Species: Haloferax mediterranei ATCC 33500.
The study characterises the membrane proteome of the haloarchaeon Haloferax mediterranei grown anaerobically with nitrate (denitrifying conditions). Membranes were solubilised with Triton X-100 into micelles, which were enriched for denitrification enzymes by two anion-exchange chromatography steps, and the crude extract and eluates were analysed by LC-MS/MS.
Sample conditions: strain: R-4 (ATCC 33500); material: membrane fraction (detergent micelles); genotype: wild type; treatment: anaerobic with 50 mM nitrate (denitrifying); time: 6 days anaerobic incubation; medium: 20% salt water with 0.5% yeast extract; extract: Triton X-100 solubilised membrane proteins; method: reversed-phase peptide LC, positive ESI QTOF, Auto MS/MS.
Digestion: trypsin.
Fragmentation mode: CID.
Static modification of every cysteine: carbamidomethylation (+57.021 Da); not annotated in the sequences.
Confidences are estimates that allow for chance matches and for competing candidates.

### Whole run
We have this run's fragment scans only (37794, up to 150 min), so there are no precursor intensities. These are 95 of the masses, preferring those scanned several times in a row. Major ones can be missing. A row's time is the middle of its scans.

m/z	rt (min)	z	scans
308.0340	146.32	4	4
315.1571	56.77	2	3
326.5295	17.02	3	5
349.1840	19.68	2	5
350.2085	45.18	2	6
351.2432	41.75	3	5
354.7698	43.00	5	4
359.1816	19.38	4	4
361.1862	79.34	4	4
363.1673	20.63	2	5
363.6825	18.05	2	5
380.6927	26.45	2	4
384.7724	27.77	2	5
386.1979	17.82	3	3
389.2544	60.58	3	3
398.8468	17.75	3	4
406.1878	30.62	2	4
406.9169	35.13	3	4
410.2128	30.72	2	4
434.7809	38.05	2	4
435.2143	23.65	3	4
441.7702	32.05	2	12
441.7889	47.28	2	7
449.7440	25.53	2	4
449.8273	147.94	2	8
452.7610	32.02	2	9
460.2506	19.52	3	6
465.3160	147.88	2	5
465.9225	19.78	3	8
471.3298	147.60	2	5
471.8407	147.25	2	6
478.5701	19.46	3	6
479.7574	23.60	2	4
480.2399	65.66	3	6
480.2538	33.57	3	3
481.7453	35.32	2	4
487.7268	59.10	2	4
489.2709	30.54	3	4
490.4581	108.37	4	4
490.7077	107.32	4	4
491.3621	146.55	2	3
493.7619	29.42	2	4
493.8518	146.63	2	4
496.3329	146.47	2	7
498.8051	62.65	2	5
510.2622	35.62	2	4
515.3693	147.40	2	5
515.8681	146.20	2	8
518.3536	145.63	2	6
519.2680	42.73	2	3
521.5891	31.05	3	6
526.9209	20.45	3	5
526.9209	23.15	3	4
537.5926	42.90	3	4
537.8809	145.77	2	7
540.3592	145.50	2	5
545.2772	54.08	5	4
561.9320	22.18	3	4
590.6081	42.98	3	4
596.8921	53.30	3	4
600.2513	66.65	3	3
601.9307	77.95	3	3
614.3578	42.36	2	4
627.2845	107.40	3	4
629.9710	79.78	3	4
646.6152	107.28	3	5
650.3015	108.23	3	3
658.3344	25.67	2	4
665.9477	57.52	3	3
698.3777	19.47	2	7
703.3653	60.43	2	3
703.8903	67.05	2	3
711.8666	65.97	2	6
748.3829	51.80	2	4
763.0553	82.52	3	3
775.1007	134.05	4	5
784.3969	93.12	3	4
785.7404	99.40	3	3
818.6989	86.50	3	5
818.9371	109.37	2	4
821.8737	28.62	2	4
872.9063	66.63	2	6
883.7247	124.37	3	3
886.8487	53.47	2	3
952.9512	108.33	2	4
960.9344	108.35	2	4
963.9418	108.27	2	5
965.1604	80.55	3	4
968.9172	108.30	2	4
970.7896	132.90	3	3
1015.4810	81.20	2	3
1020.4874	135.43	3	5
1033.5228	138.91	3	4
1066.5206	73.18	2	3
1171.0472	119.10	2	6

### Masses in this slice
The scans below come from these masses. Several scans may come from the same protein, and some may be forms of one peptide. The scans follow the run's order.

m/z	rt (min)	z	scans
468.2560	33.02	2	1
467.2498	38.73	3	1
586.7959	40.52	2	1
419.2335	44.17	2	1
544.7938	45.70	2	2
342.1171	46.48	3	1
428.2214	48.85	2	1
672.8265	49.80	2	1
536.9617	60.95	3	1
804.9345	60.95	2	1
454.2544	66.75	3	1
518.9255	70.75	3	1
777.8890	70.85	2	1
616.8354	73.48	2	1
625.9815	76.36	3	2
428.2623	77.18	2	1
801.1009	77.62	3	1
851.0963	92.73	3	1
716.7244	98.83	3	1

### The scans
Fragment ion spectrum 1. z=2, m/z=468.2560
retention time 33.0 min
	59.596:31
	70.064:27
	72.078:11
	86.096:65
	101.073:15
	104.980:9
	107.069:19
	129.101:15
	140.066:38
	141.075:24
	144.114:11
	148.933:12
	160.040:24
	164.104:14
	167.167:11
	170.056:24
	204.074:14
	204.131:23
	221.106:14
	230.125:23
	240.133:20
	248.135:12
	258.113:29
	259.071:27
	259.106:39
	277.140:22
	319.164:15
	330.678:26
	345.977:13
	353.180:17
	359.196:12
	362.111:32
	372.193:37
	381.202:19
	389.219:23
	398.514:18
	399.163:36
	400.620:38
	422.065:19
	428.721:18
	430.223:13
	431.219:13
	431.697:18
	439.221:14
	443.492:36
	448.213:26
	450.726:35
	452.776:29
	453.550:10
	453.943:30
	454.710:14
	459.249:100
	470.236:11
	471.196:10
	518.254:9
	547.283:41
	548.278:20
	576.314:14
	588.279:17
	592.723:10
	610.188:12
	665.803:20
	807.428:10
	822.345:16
Fragment ions: nothing assigned
Proposed peptide: none found

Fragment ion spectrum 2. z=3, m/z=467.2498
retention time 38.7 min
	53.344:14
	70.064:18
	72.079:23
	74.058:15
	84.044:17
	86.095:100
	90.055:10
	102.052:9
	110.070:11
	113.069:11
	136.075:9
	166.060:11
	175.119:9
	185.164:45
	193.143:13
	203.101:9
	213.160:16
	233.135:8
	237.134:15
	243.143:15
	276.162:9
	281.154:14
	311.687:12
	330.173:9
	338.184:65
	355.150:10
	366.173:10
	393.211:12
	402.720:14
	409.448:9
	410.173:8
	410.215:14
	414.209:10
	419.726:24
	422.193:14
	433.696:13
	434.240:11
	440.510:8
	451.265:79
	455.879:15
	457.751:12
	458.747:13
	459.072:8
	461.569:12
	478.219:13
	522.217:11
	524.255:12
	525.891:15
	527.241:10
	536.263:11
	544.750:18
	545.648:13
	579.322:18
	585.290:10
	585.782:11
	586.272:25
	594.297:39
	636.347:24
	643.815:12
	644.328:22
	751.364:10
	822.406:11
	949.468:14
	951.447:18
Fragment ions:
y1 +R: 175.119
y2 +Y: 338.184
y3 +L: 451.265
y4 +Q: 579.322
y5 +G: 636.347
y6 +D: 751.364
y7 +A: 822.406
y8 +E: 951.447
y9++ +H: 544.750
y10++ +V: 594.297
b2 +LV: 213.160
b9: 949.468
y3-NH3: 434.240
y10-H2O++: 585.290
y10-NH3++: 585.782
a2: 185.164
p-NH3+++: 461.569
internal-VH: 237.134
internal-VHE: 366.173
immonium V: 72.079
immonium E-H2O: 84.044
immonium L/I: 86.095
immonium H: 110.070
immonium Y: 136.075
Proposed peptide: LVVHEADGQLYR
How sure: 99%

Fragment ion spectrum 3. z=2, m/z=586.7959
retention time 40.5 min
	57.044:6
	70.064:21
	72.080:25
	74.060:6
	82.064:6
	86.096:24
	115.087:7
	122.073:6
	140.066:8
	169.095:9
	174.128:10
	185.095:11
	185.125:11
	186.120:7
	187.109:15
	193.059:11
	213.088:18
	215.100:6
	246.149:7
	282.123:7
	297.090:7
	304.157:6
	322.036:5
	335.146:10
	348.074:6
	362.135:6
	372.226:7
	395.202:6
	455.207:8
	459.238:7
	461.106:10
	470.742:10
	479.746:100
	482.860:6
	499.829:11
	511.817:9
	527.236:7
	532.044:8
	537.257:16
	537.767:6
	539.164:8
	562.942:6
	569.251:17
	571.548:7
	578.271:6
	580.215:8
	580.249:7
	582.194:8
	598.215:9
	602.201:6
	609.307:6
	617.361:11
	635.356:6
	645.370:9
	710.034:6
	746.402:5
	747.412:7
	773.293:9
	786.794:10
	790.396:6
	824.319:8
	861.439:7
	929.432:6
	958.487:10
Fragment ions:
y2 +ER: 304.157
y5 +LTV: 617.361
y6 +E: 746.402
y7 +D: 861.439
y8 +P: 958.487
y8++: 479.746
y9++ +D: 537.257
b2 +VD: 215.100
y8-H2O++: 470.742
a2: 187.109
p-NH3++: 578.271
immonium P: 70.064
immonium V: 72.080
immonium T: 74.060
immonium L/I: 86.096
Proposed peptide: VDPDELTVER
How sure: 99%

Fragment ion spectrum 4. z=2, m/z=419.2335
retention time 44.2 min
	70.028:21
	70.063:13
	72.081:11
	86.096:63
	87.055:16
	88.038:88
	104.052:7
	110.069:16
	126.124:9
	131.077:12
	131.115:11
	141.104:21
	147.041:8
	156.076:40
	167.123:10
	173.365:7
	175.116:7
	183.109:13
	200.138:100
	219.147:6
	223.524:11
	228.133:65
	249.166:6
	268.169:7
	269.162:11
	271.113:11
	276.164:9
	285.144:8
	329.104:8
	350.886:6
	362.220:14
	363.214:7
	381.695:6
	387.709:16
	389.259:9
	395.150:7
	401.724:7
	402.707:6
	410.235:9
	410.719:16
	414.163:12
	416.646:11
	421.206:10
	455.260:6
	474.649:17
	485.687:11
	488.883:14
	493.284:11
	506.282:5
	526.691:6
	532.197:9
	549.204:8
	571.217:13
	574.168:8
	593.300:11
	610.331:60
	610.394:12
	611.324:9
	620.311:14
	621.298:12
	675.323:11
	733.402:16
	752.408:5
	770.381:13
Fragment ions:
y1 +H: 156.076
y2 +I: 269.162
y5 +NLN: 610.331
b2 +NI: 228.133
b4 +NL: 455.260
y5-NH3: 593.300
a1: 87.055
a2: 200.138
p-H2O++: 410.235
p-NH3++: 410.719
immonium L/I: 86.096
immonium H: 110.069
Proposed peptide: NINLNIH
How sure: 85%

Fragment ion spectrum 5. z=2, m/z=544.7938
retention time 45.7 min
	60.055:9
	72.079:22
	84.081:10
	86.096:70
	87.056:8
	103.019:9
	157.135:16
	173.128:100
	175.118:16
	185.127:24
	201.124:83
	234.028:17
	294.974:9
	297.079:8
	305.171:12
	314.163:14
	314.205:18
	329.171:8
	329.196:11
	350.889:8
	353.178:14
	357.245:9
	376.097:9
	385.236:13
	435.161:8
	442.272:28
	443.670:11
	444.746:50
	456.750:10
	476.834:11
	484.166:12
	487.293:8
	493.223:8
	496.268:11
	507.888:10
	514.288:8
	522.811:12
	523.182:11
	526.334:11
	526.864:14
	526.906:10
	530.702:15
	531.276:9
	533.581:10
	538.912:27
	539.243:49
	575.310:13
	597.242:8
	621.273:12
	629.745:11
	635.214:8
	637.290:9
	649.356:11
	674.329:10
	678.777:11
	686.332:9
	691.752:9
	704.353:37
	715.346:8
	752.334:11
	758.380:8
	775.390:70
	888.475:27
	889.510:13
Fragment ions:
y1 +R: 175.118
y5: 575.310
y6 +E: 704.353
y7 +A: 775.390
y8 +I: 888.475
y8++: 444.746
b2 +SI: 201.124
b3 +I: 314.205
b5 +AE: 514.288
y7-NH3: 758.380
b5-H2O: 496.268
a2: 173.128
internal-IA-CO: 157.135
internal-IA: 185.127
immonium L/I: 86.096
Proposed peptide: SIIAEGTLER
How sure: 90%

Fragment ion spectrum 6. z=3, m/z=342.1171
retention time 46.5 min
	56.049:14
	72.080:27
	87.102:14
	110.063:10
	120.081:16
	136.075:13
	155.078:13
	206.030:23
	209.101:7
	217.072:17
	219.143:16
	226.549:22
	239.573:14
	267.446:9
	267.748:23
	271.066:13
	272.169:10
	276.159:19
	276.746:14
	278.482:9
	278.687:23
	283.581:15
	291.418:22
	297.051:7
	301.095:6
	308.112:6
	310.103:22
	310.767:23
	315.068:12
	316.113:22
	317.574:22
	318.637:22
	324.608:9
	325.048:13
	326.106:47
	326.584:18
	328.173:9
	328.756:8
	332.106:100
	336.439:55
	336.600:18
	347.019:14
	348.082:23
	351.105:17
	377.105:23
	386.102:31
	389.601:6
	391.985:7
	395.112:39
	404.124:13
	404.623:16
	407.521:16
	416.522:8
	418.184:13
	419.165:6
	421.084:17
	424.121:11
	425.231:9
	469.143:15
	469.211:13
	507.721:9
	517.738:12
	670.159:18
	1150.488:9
Fragment ions: nothing assigned
Proposed peptide: no peptide assigned

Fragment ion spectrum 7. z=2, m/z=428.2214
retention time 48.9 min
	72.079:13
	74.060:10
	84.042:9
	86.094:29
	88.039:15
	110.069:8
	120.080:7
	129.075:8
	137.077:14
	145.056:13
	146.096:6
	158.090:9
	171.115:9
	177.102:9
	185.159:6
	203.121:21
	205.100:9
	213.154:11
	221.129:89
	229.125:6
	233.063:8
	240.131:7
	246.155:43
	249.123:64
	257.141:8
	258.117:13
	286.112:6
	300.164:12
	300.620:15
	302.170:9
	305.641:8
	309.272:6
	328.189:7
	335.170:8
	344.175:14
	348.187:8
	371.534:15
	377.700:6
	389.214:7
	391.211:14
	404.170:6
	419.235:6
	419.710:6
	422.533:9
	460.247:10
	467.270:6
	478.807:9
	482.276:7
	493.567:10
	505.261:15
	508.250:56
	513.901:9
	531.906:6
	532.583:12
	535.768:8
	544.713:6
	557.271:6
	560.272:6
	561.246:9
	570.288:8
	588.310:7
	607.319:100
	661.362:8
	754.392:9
Fragment ions:
y2 +AR: 246.155
y4 +FD: 508.250
y5 +V: 607.319
y6 +F: 754.392
y6++: 377.700
b2 +TF: 249.123
b3 +V: 348.187
y1-NH3: 158.090
a1: 74.060
a2: 221.129
p-NH3++: 419.710
immonium V: 72.079
immonium D: 88.039
immonium F: 120.080
Proposed peptide: TFVFDAR
How sure: 85%

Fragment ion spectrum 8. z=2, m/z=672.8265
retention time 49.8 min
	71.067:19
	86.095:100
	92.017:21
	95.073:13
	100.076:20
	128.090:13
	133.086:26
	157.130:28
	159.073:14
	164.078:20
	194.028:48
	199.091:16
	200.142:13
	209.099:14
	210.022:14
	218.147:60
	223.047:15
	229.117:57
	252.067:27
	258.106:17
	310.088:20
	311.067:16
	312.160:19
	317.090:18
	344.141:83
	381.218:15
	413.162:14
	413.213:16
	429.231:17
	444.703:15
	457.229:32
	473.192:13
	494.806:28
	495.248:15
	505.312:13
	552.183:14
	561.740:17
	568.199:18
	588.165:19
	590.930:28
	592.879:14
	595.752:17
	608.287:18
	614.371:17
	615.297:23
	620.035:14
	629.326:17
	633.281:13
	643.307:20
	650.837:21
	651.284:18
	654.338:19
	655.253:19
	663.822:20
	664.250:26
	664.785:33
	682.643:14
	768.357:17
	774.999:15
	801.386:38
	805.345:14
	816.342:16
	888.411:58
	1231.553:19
Fragment ions:
y2 +AK: 218.147
y3 +Y: 381.218
y5 +TF: 629.326
y7 +N[Deamidated]G: 801.386
y8 +S: 888.411
y8++: 444.703
y11 +DDL: 1231.553
b2 +ID: 229.117
b3 +D: 344.141
b4 +L: 457.229
a4: 429.231
p-H2O++: 663.822
immonium L/I: 86.095
Proposed peptide: IDDLSN[Deamidated]GTFYAK
How sure: 95%

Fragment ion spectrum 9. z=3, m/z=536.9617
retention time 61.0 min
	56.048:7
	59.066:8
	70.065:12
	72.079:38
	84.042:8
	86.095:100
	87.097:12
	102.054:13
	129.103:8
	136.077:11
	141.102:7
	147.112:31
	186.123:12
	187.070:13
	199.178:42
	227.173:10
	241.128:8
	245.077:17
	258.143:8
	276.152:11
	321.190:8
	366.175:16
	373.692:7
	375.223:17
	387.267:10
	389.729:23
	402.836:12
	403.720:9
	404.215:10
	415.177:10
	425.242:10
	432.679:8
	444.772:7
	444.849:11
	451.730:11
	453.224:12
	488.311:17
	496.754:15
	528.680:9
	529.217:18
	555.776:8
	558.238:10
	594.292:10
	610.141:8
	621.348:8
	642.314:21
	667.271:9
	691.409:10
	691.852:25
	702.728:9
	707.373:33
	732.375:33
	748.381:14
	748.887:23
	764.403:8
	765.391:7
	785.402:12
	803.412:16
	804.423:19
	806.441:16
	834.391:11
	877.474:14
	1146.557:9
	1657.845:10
Fragment ions:
y1 +K: 147.112
y2 +E: 276.152
y3 +V: 375.223
y4 +L: 488.311
y6 +DE: 732.375
y7 +A: 803.412
y10 +EDV: 1146.557
y11++ +H: 642.314
y12++ +V: 691.852
y13++ +L: 748.381
b2 +LL: 227.173
b6: 707.373
b7 +V: 806.441
b7++: 403.720
b8 +A: 877.474
b9++ +D: 496.754
y1-H2O: 129.103
y2-H2O: 258.143
y7-H2O: 785.402
a2: 199.178
internal-AD: 187.070
internal-ED: 245.077
internal-VHE: 366.175
immonium V: 72.079
immonium L/I: 86.095
immonium E: 102.054
immonium L/I iso1: 87.097
y13++ iso1: 748.887
Proposed peptide: LLVHEDVADELVEK
How sure: 90%

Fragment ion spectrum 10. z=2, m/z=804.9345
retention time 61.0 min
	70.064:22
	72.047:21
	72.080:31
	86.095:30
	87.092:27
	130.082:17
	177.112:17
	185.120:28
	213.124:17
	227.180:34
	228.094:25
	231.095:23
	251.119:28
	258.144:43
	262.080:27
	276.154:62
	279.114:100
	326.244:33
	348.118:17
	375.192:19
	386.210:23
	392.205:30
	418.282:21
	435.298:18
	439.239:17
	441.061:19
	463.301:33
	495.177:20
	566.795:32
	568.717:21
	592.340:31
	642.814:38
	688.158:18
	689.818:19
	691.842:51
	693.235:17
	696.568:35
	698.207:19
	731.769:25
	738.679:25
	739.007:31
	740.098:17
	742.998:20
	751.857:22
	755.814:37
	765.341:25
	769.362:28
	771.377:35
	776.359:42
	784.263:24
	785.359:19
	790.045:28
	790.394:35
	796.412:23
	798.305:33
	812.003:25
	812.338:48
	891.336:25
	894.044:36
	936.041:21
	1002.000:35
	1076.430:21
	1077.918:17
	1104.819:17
Fragment ions:
y2 +EK: 276.154
y12++: 691.842
b3 +LLV: 326.244
b4 +H: 463.301
b5 +E: 592.340
b8++ +DVA: 439.239
y2-H2O: 258.144
p-NH3++: 796.412
immonium V: 72.080
immonium L/I: 86.095
Proposed peptide: LLVHEDVADELVEK
How sure: 90%

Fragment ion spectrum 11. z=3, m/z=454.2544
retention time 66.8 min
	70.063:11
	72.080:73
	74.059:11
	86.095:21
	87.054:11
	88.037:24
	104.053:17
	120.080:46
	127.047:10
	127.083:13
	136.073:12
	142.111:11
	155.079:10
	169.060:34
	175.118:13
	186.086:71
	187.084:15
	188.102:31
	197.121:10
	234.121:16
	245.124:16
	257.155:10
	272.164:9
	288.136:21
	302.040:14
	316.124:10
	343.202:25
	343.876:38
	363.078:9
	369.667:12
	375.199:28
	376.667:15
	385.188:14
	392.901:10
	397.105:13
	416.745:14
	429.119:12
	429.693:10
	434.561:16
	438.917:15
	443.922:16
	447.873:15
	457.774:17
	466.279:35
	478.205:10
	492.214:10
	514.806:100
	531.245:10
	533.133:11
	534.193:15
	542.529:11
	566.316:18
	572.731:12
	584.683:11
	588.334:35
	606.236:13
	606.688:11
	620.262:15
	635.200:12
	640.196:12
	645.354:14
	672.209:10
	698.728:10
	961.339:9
Fragment ions:
y1 +R: 175.118
y6++: 343.202
y7++ +F: 416.745
y8++ +V: 466.279
y9++ +P: 514.806
y10++ +F: 588.334
y11++ +N: 645.354
b2 +AN: 186.086
b2-NH3: 169.060
b3-NH3: 316.124
immonium P: 70.063
immonium V: 72.080
immonium L/I: 86.095
immonium N: 87.054
immonium F: 120.080
Proposed peptide: ANFPVFGSIRPR
How sure: 99%

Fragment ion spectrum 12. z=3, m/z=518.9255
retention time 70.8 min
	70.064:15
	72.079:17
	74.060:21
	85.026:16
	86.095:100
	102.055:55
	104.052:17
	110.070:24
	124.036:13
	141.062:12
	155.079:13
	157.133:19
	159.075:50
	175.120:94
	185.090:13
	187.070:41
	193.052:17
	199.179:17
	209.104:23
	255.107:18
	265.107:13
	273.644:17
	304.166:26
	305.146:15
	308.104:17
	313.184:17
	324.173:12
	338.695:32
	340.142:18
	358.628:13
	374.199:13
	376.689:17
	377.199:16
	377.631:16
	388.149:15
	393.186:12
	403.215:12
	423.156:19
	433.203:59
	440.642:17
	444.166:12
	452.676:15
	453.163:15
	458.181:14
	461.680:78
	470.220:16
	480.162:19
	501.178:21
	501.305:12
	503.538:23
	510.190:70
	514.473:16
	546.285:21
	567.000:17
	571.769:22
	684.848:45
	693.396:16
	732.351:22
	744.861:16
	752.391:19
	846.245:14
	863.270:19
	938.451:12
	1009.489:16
Fragment ions:
y1 +R: 175.120
y2 +E: 304.166
y3 +E: 433.203
y4 +I: 546.285
y4++: 273.644
y6 +DA: 732.351
y10++: 571.769
y12++ +LL: 684.848
b2 +GE: 187.070
b7: 752.391
b7++: 376.689
b9 +AD: 938.451
b10 +A: 1009.489
y7-H2O++: 393.186
a2: 159.075
internal-HA: 209.104
internal-HAM: 340.142
immonium L/I: 86.095
immonium E: 102.055
immonium M: 104.052
immonium H: 110.070
Proposed peptide: GELLHAMADAIEER
How sure: 99%

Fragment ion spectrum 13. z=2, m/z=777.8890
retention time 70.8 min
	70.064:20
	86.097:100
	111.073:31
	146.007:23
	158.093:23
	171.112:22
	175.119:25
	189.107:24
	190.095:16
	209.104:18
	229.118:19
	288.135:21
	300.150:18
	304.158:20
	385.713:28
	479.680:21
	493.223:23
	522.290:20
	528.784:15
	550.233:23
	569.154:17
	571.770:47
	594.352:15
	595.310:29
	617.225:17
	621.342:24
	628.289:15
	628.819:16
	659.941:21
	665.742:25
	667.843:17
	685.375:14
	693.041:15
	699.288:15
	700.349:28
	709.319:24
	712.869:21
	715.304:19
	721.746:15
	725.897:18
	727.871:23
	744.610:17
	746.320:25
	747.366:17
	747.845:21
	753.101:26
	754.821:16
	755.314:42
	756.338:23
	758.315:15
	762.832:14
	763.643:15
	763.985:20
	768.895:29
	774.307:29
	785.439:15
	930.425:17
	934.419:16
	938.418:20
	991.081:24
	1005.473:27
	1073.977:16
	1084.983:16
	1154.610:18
The same neutral mass as scan 12, at another charge and at about the same time. The peaks in common include scan 12's y1, y2 and y10++.
Fragment ions:
y1 +R: 175.119
y2 +E: 304.158
y8: 934.419
y9 +A: 1005.473
y10++ +H: 571.770
b3 +GEL: 300.150
b6 +LHA: 621.342
y1-NH3: 158.093
immonium L/I: 86.097
Proposed peptide: GELLHAMADAIEER
How sure: 90%

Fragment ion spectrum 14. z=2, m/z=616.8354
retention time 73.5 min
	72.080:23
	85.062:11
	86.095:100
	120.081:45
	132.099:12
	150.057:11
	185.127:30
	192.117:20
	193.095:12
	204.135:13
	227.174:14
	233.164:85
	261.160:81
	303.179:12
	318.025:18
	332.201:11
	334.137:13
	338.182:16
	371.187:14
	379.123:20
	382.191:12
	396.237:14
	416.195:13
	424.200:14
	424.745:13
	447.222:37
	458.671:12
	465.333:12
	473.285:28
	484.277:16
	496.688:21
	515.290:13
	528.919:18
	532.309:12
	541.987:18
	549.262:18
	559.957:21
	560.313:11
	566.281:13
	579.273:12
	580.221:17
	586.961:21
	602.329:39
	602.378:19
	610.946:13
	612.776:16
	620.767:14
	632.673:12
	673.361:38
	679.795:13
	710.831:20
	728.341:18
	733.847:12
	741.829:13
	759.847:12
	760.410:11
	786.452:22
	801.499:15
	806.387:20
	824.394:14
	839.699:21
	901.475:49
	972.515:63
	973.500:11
Fragment ions:
y3 +GAR: 303.179
y5 +VA: 473.285
y6 +E: 602.329
y7 +A: 673.361
y8 +L: 786.452
y9 +D: 901.475
y10 +A: 972.515
b2 +LF: 261.160
b3 +A: 332.201
b4 +D: 447.222
b5 +L: 560.313
a2: 233.164
immonium V: 72.080
immonium L/I: 86.095
immonium F: 120.081
Proposed peptide: LFADLAEVAGAR
How sure: 99%

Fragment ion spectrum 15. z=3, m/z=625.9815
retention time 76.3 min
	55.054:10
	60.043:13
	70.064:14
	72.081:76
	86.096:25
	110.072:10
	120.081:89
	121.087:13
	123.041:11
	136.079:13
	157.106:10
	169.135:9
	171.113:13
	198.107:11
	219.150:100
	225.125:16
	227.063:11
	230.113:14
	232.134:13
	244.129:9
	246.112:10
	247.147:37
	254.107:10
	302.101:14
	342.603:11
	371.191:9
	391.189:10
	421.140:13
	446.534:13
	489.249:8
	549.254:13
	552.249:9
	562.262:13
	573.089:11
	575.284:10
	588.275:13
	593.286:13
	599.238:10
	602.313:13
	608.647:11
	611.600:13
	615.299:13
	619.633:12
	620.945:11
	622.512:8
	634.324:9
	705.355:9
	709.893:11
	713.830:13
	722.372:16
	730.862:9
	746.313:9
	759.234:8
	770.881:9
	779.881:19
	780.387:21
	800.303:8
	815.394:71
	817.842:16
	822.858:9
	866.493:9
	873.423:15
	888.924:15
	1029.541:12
Fragment ions:
y7: 866.493
y8 +Y: 1029.541
y12++: 722.372
y13++ +D: 779.881
y14++ +A: 815.394
y15++ +F: 888.924
b2 +VF: 247.147
y13-H2O++: 770.881
a2: 219.150
internal-ADD: 302.101
immonium V: 72.081
immonium L/I: 86.096
immonium H: 110.072
immonium F: 120.081
y13++ iso1: 780.387
Proposed peptide: VFADDGELYDHINVLR
How sure: 90%

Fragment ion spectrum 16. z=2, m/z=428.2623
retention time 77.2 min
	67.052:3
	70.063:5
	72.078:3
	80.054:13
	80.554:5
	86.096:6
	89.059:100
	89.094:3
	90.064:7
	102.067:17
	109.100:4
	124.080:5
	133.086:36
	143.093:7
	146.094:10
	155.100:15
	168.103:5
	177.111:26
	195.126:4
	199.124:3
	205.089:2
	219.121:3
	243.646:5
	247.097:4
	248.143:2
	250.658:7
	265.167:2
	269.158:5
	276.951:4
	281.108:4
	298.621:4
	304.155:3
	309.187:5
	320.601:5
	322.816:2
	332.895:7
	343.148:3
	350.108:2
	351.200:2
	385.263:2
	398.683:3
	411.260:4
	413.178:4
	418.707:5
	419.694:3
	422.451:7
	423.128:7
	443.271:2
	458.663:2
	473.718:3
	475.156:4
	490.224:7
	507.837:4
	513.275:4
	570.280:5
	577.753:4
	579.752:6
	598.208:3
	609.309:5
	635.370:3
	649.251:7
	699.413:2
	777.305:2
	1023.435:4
Fragment ions: nothing assigned
Proposed peptide: unknown

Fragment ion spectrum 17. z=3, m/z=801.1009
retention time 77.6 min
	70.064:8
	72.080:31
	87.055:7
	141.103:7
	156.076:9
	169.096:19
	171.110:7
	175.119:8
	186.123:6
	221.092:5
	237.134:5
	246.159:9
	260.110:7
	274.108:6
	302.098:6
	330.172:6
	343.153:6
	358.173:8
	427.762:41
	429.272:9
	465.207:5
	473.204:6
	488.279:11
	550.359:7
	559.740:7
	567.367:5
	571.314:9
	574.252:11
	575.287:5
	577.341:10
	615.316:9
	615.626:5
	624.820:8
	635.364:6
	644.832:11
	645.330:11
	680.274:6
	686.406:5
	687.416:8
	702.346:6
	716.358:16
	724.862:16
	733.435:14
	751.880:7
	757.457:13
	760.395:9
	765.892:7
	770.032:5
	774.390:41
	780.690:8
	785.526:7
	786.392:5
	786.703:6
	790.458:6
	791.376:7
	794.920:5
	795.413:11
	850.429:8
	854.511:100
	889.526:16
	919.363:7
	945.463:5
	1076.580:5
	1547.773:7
Fragment ions:
y1 +R: 175.119
y2 +A: 246.159
y4 +LE: 488.279
y7 +AVV: 757.457
y8 +P: 854.511
y8++: 427.762
b2 +AV: 171.110
b6: 577.341
b8 +GV: 733.435
b9 +G: 790.458
b10 +V: 889.526
b16++: 724.862
b17 +V: 1547.773
b17++: 774.390
y3-NH3: 358.173
b14-H2O++: 615.316
b16-NH3++: 716.358
b17-NH3++: 765.892
p-NH3+++: 795.413
internal-PA-CO: 141.103
internal-PA: 169.096
internal-VH: 237.134
internal-GED: 302.098
immonium P: 70.064
immonium V: 72.080
immonium N: 87.055
Proposed peptide: AVVHGIGVGVGEDGSNVPAVVLEAR
How sure: 90%

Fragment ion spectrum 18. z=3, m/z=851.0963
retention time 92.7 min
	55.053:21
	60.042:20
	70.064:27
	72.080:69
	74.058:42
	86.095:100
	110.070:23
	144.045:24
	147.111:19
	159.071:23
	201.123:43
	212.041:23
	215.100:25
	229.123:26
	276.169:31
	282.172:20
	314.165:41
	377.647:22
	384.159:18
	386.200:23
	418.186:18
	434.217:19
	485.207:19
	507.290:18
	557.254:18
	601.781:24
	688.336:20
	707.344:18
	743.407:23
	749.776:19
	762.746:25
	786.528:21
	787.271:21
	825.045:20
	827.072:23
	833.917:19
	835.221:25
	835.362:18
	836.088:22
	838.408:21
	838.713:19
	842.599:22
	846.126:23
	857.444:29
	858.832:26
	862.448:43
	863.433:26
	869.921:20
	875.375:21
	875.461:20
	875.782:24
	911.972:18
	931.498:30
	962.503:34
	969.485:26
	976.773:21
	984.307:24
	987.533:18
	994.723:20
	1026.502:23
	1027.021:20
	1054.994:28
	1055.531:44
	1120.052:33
Fragment ions:
y9: 969.485
y16++: 833.917
y17++ +G: 862.448
y18++ +V: 911.972
y19++ +T: 962.503
y21++ +GA: 1026.502
b2 +VD: 215.100
b3 +V: 314.165
b6 +EGG: 557.254
immonium P: 70.064
immonium V: 72.080
immonium L/I: 86.095
immonium H: 110.070
Proposed peptide: VDVEGGATVGDALDALVGSHPSLESR
How sure: 90%

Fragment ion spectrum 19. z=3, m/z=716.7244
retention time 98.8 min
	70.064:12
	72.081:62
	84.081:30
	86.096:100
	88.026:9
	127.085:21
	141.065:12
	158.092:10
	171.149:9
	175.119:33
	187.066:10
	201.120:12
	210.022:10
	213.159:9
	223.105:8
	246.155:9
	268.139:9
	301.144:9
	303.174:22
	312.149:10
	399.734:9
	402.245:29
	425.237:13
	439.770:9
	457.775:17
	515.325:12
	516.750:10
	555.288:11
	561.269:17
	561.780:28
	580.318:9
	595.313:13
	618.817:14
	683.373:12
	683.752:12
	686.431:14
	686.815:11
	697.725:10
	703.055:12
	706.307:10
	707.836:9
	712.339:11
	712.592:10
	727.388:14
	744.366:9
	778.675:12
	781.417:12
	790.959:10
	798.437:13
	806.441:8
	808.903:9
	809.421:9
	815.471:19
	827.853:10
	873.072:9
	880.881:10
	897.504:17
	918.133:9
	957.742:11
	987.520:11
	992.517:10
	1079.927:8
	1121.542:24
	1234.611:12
Fragment ions:
y1 +R: 175.119
y2 +Q: 303.174
y3 +V: 402.245
y4 +I: 515.325
y5 +K[Carbamyl]: 686.431
y6 +E: 815.471
y7++ +V: 457.775
b7: 806.441
b9 +AD: 992.517
b10 +E: 1121.542
b10++: 561.269
b11 +L: 1234.611
b17++: 987.520
y1-NH3: 158.092
y6-NH3: 798.437
y6-NH3++: 399.734
y7-NH3: 897.504
b14-NH3++: 808.903
internal-LV: 213.159
immonium V: 72.081
immonium L/I: 86.096
Proposed peptide: LLVHEDVADELVEK[Carbamyl]IVQR
How sure: 90%

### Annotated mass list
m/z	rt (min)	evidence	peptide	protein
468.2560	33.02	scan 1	no label	-
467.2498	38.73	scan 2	LVVHEADGQLYR	Pyridoxamine 5'-phosphate oxidase family protein (M0J3I1)
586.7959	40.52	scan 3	VDPDELTVER	Pyridoxamine 5'-phosphate oxidase family protein (M0J3I1)
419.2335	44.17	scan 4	NINLNIH	aldY5
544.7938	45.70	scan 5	SIIAEGTLER	Pyridoxamine 5'-phosphate oxidase family protein (M0J3I1)
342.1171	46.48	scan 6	no label	-
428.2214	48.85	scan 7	TFVFDAR	Bifunctional nuclease family protein (I3R509)
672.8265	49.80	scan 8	IDDLSN[Deamidated]GTFYAK	Bifunctional nuclease family protein (I3R509)
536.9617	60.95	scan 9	LLVHEDVADELVEK	aldY5
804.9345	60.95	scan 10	LLVHEDVADELVEK	aldY5
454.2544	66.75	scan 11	ANFPVFGSIRPR	Lipoprotein (I3R3U2)
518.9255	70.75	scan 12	GELLHAMADAIEER	aldY5
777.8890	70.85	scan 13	GELLHAMADAIEER	aldY5
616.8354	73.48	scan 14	LFADLAEVAGAR	Molybdopterin converting factor small subunit (M0ITN5)
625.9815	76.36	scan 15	VFADDGELYDHINVLR	Molybdopterin converting factor small subunit (M0ITN5)
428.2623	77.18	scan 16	no label	-
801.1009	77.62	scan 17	AVVHGIGVGVGEDGSNVPAVVLEAR	Bifunctional nuclease family protein (I3R509)
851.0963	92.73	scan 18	VDVEGGATVGDALDALVGSHPSLESR	Molybdopterin converting factor small subunit (M0ITN5)
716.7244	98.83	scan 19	LLVHEDVADELVEK[Carbamyl]IVQR	aldY5

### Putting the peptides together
- Scans 2, 3 and 5: 3 peptides of Pyridoxamine 5'-phosphate oxidase family protein (C439_08125, M0J3I1). These scans cover residues 78-109 of its 157 residues.
- Scans 4, 9, 10, 12, 13 and 19: 4 peptides of Aldehyde dehydrogenase (aldY5, I3RB84). These scans cover residues 72-85, 293-310 and 477-483 of its 483 residues.
- Scans 7, 8 and 17: 3 peptides of Bifunctional nuclease family protein (HFX_1613, I3R509). These scans cover residues 5-29, 79-90 and 103-109 of its 147 residues.
- Scans 14, 15 and 18: 3 peptides of Molybdopterin converting factor small subunit (C439_14954, M0ITN5). These scans cover residues 14-25 and 29-70 of its 96 residues.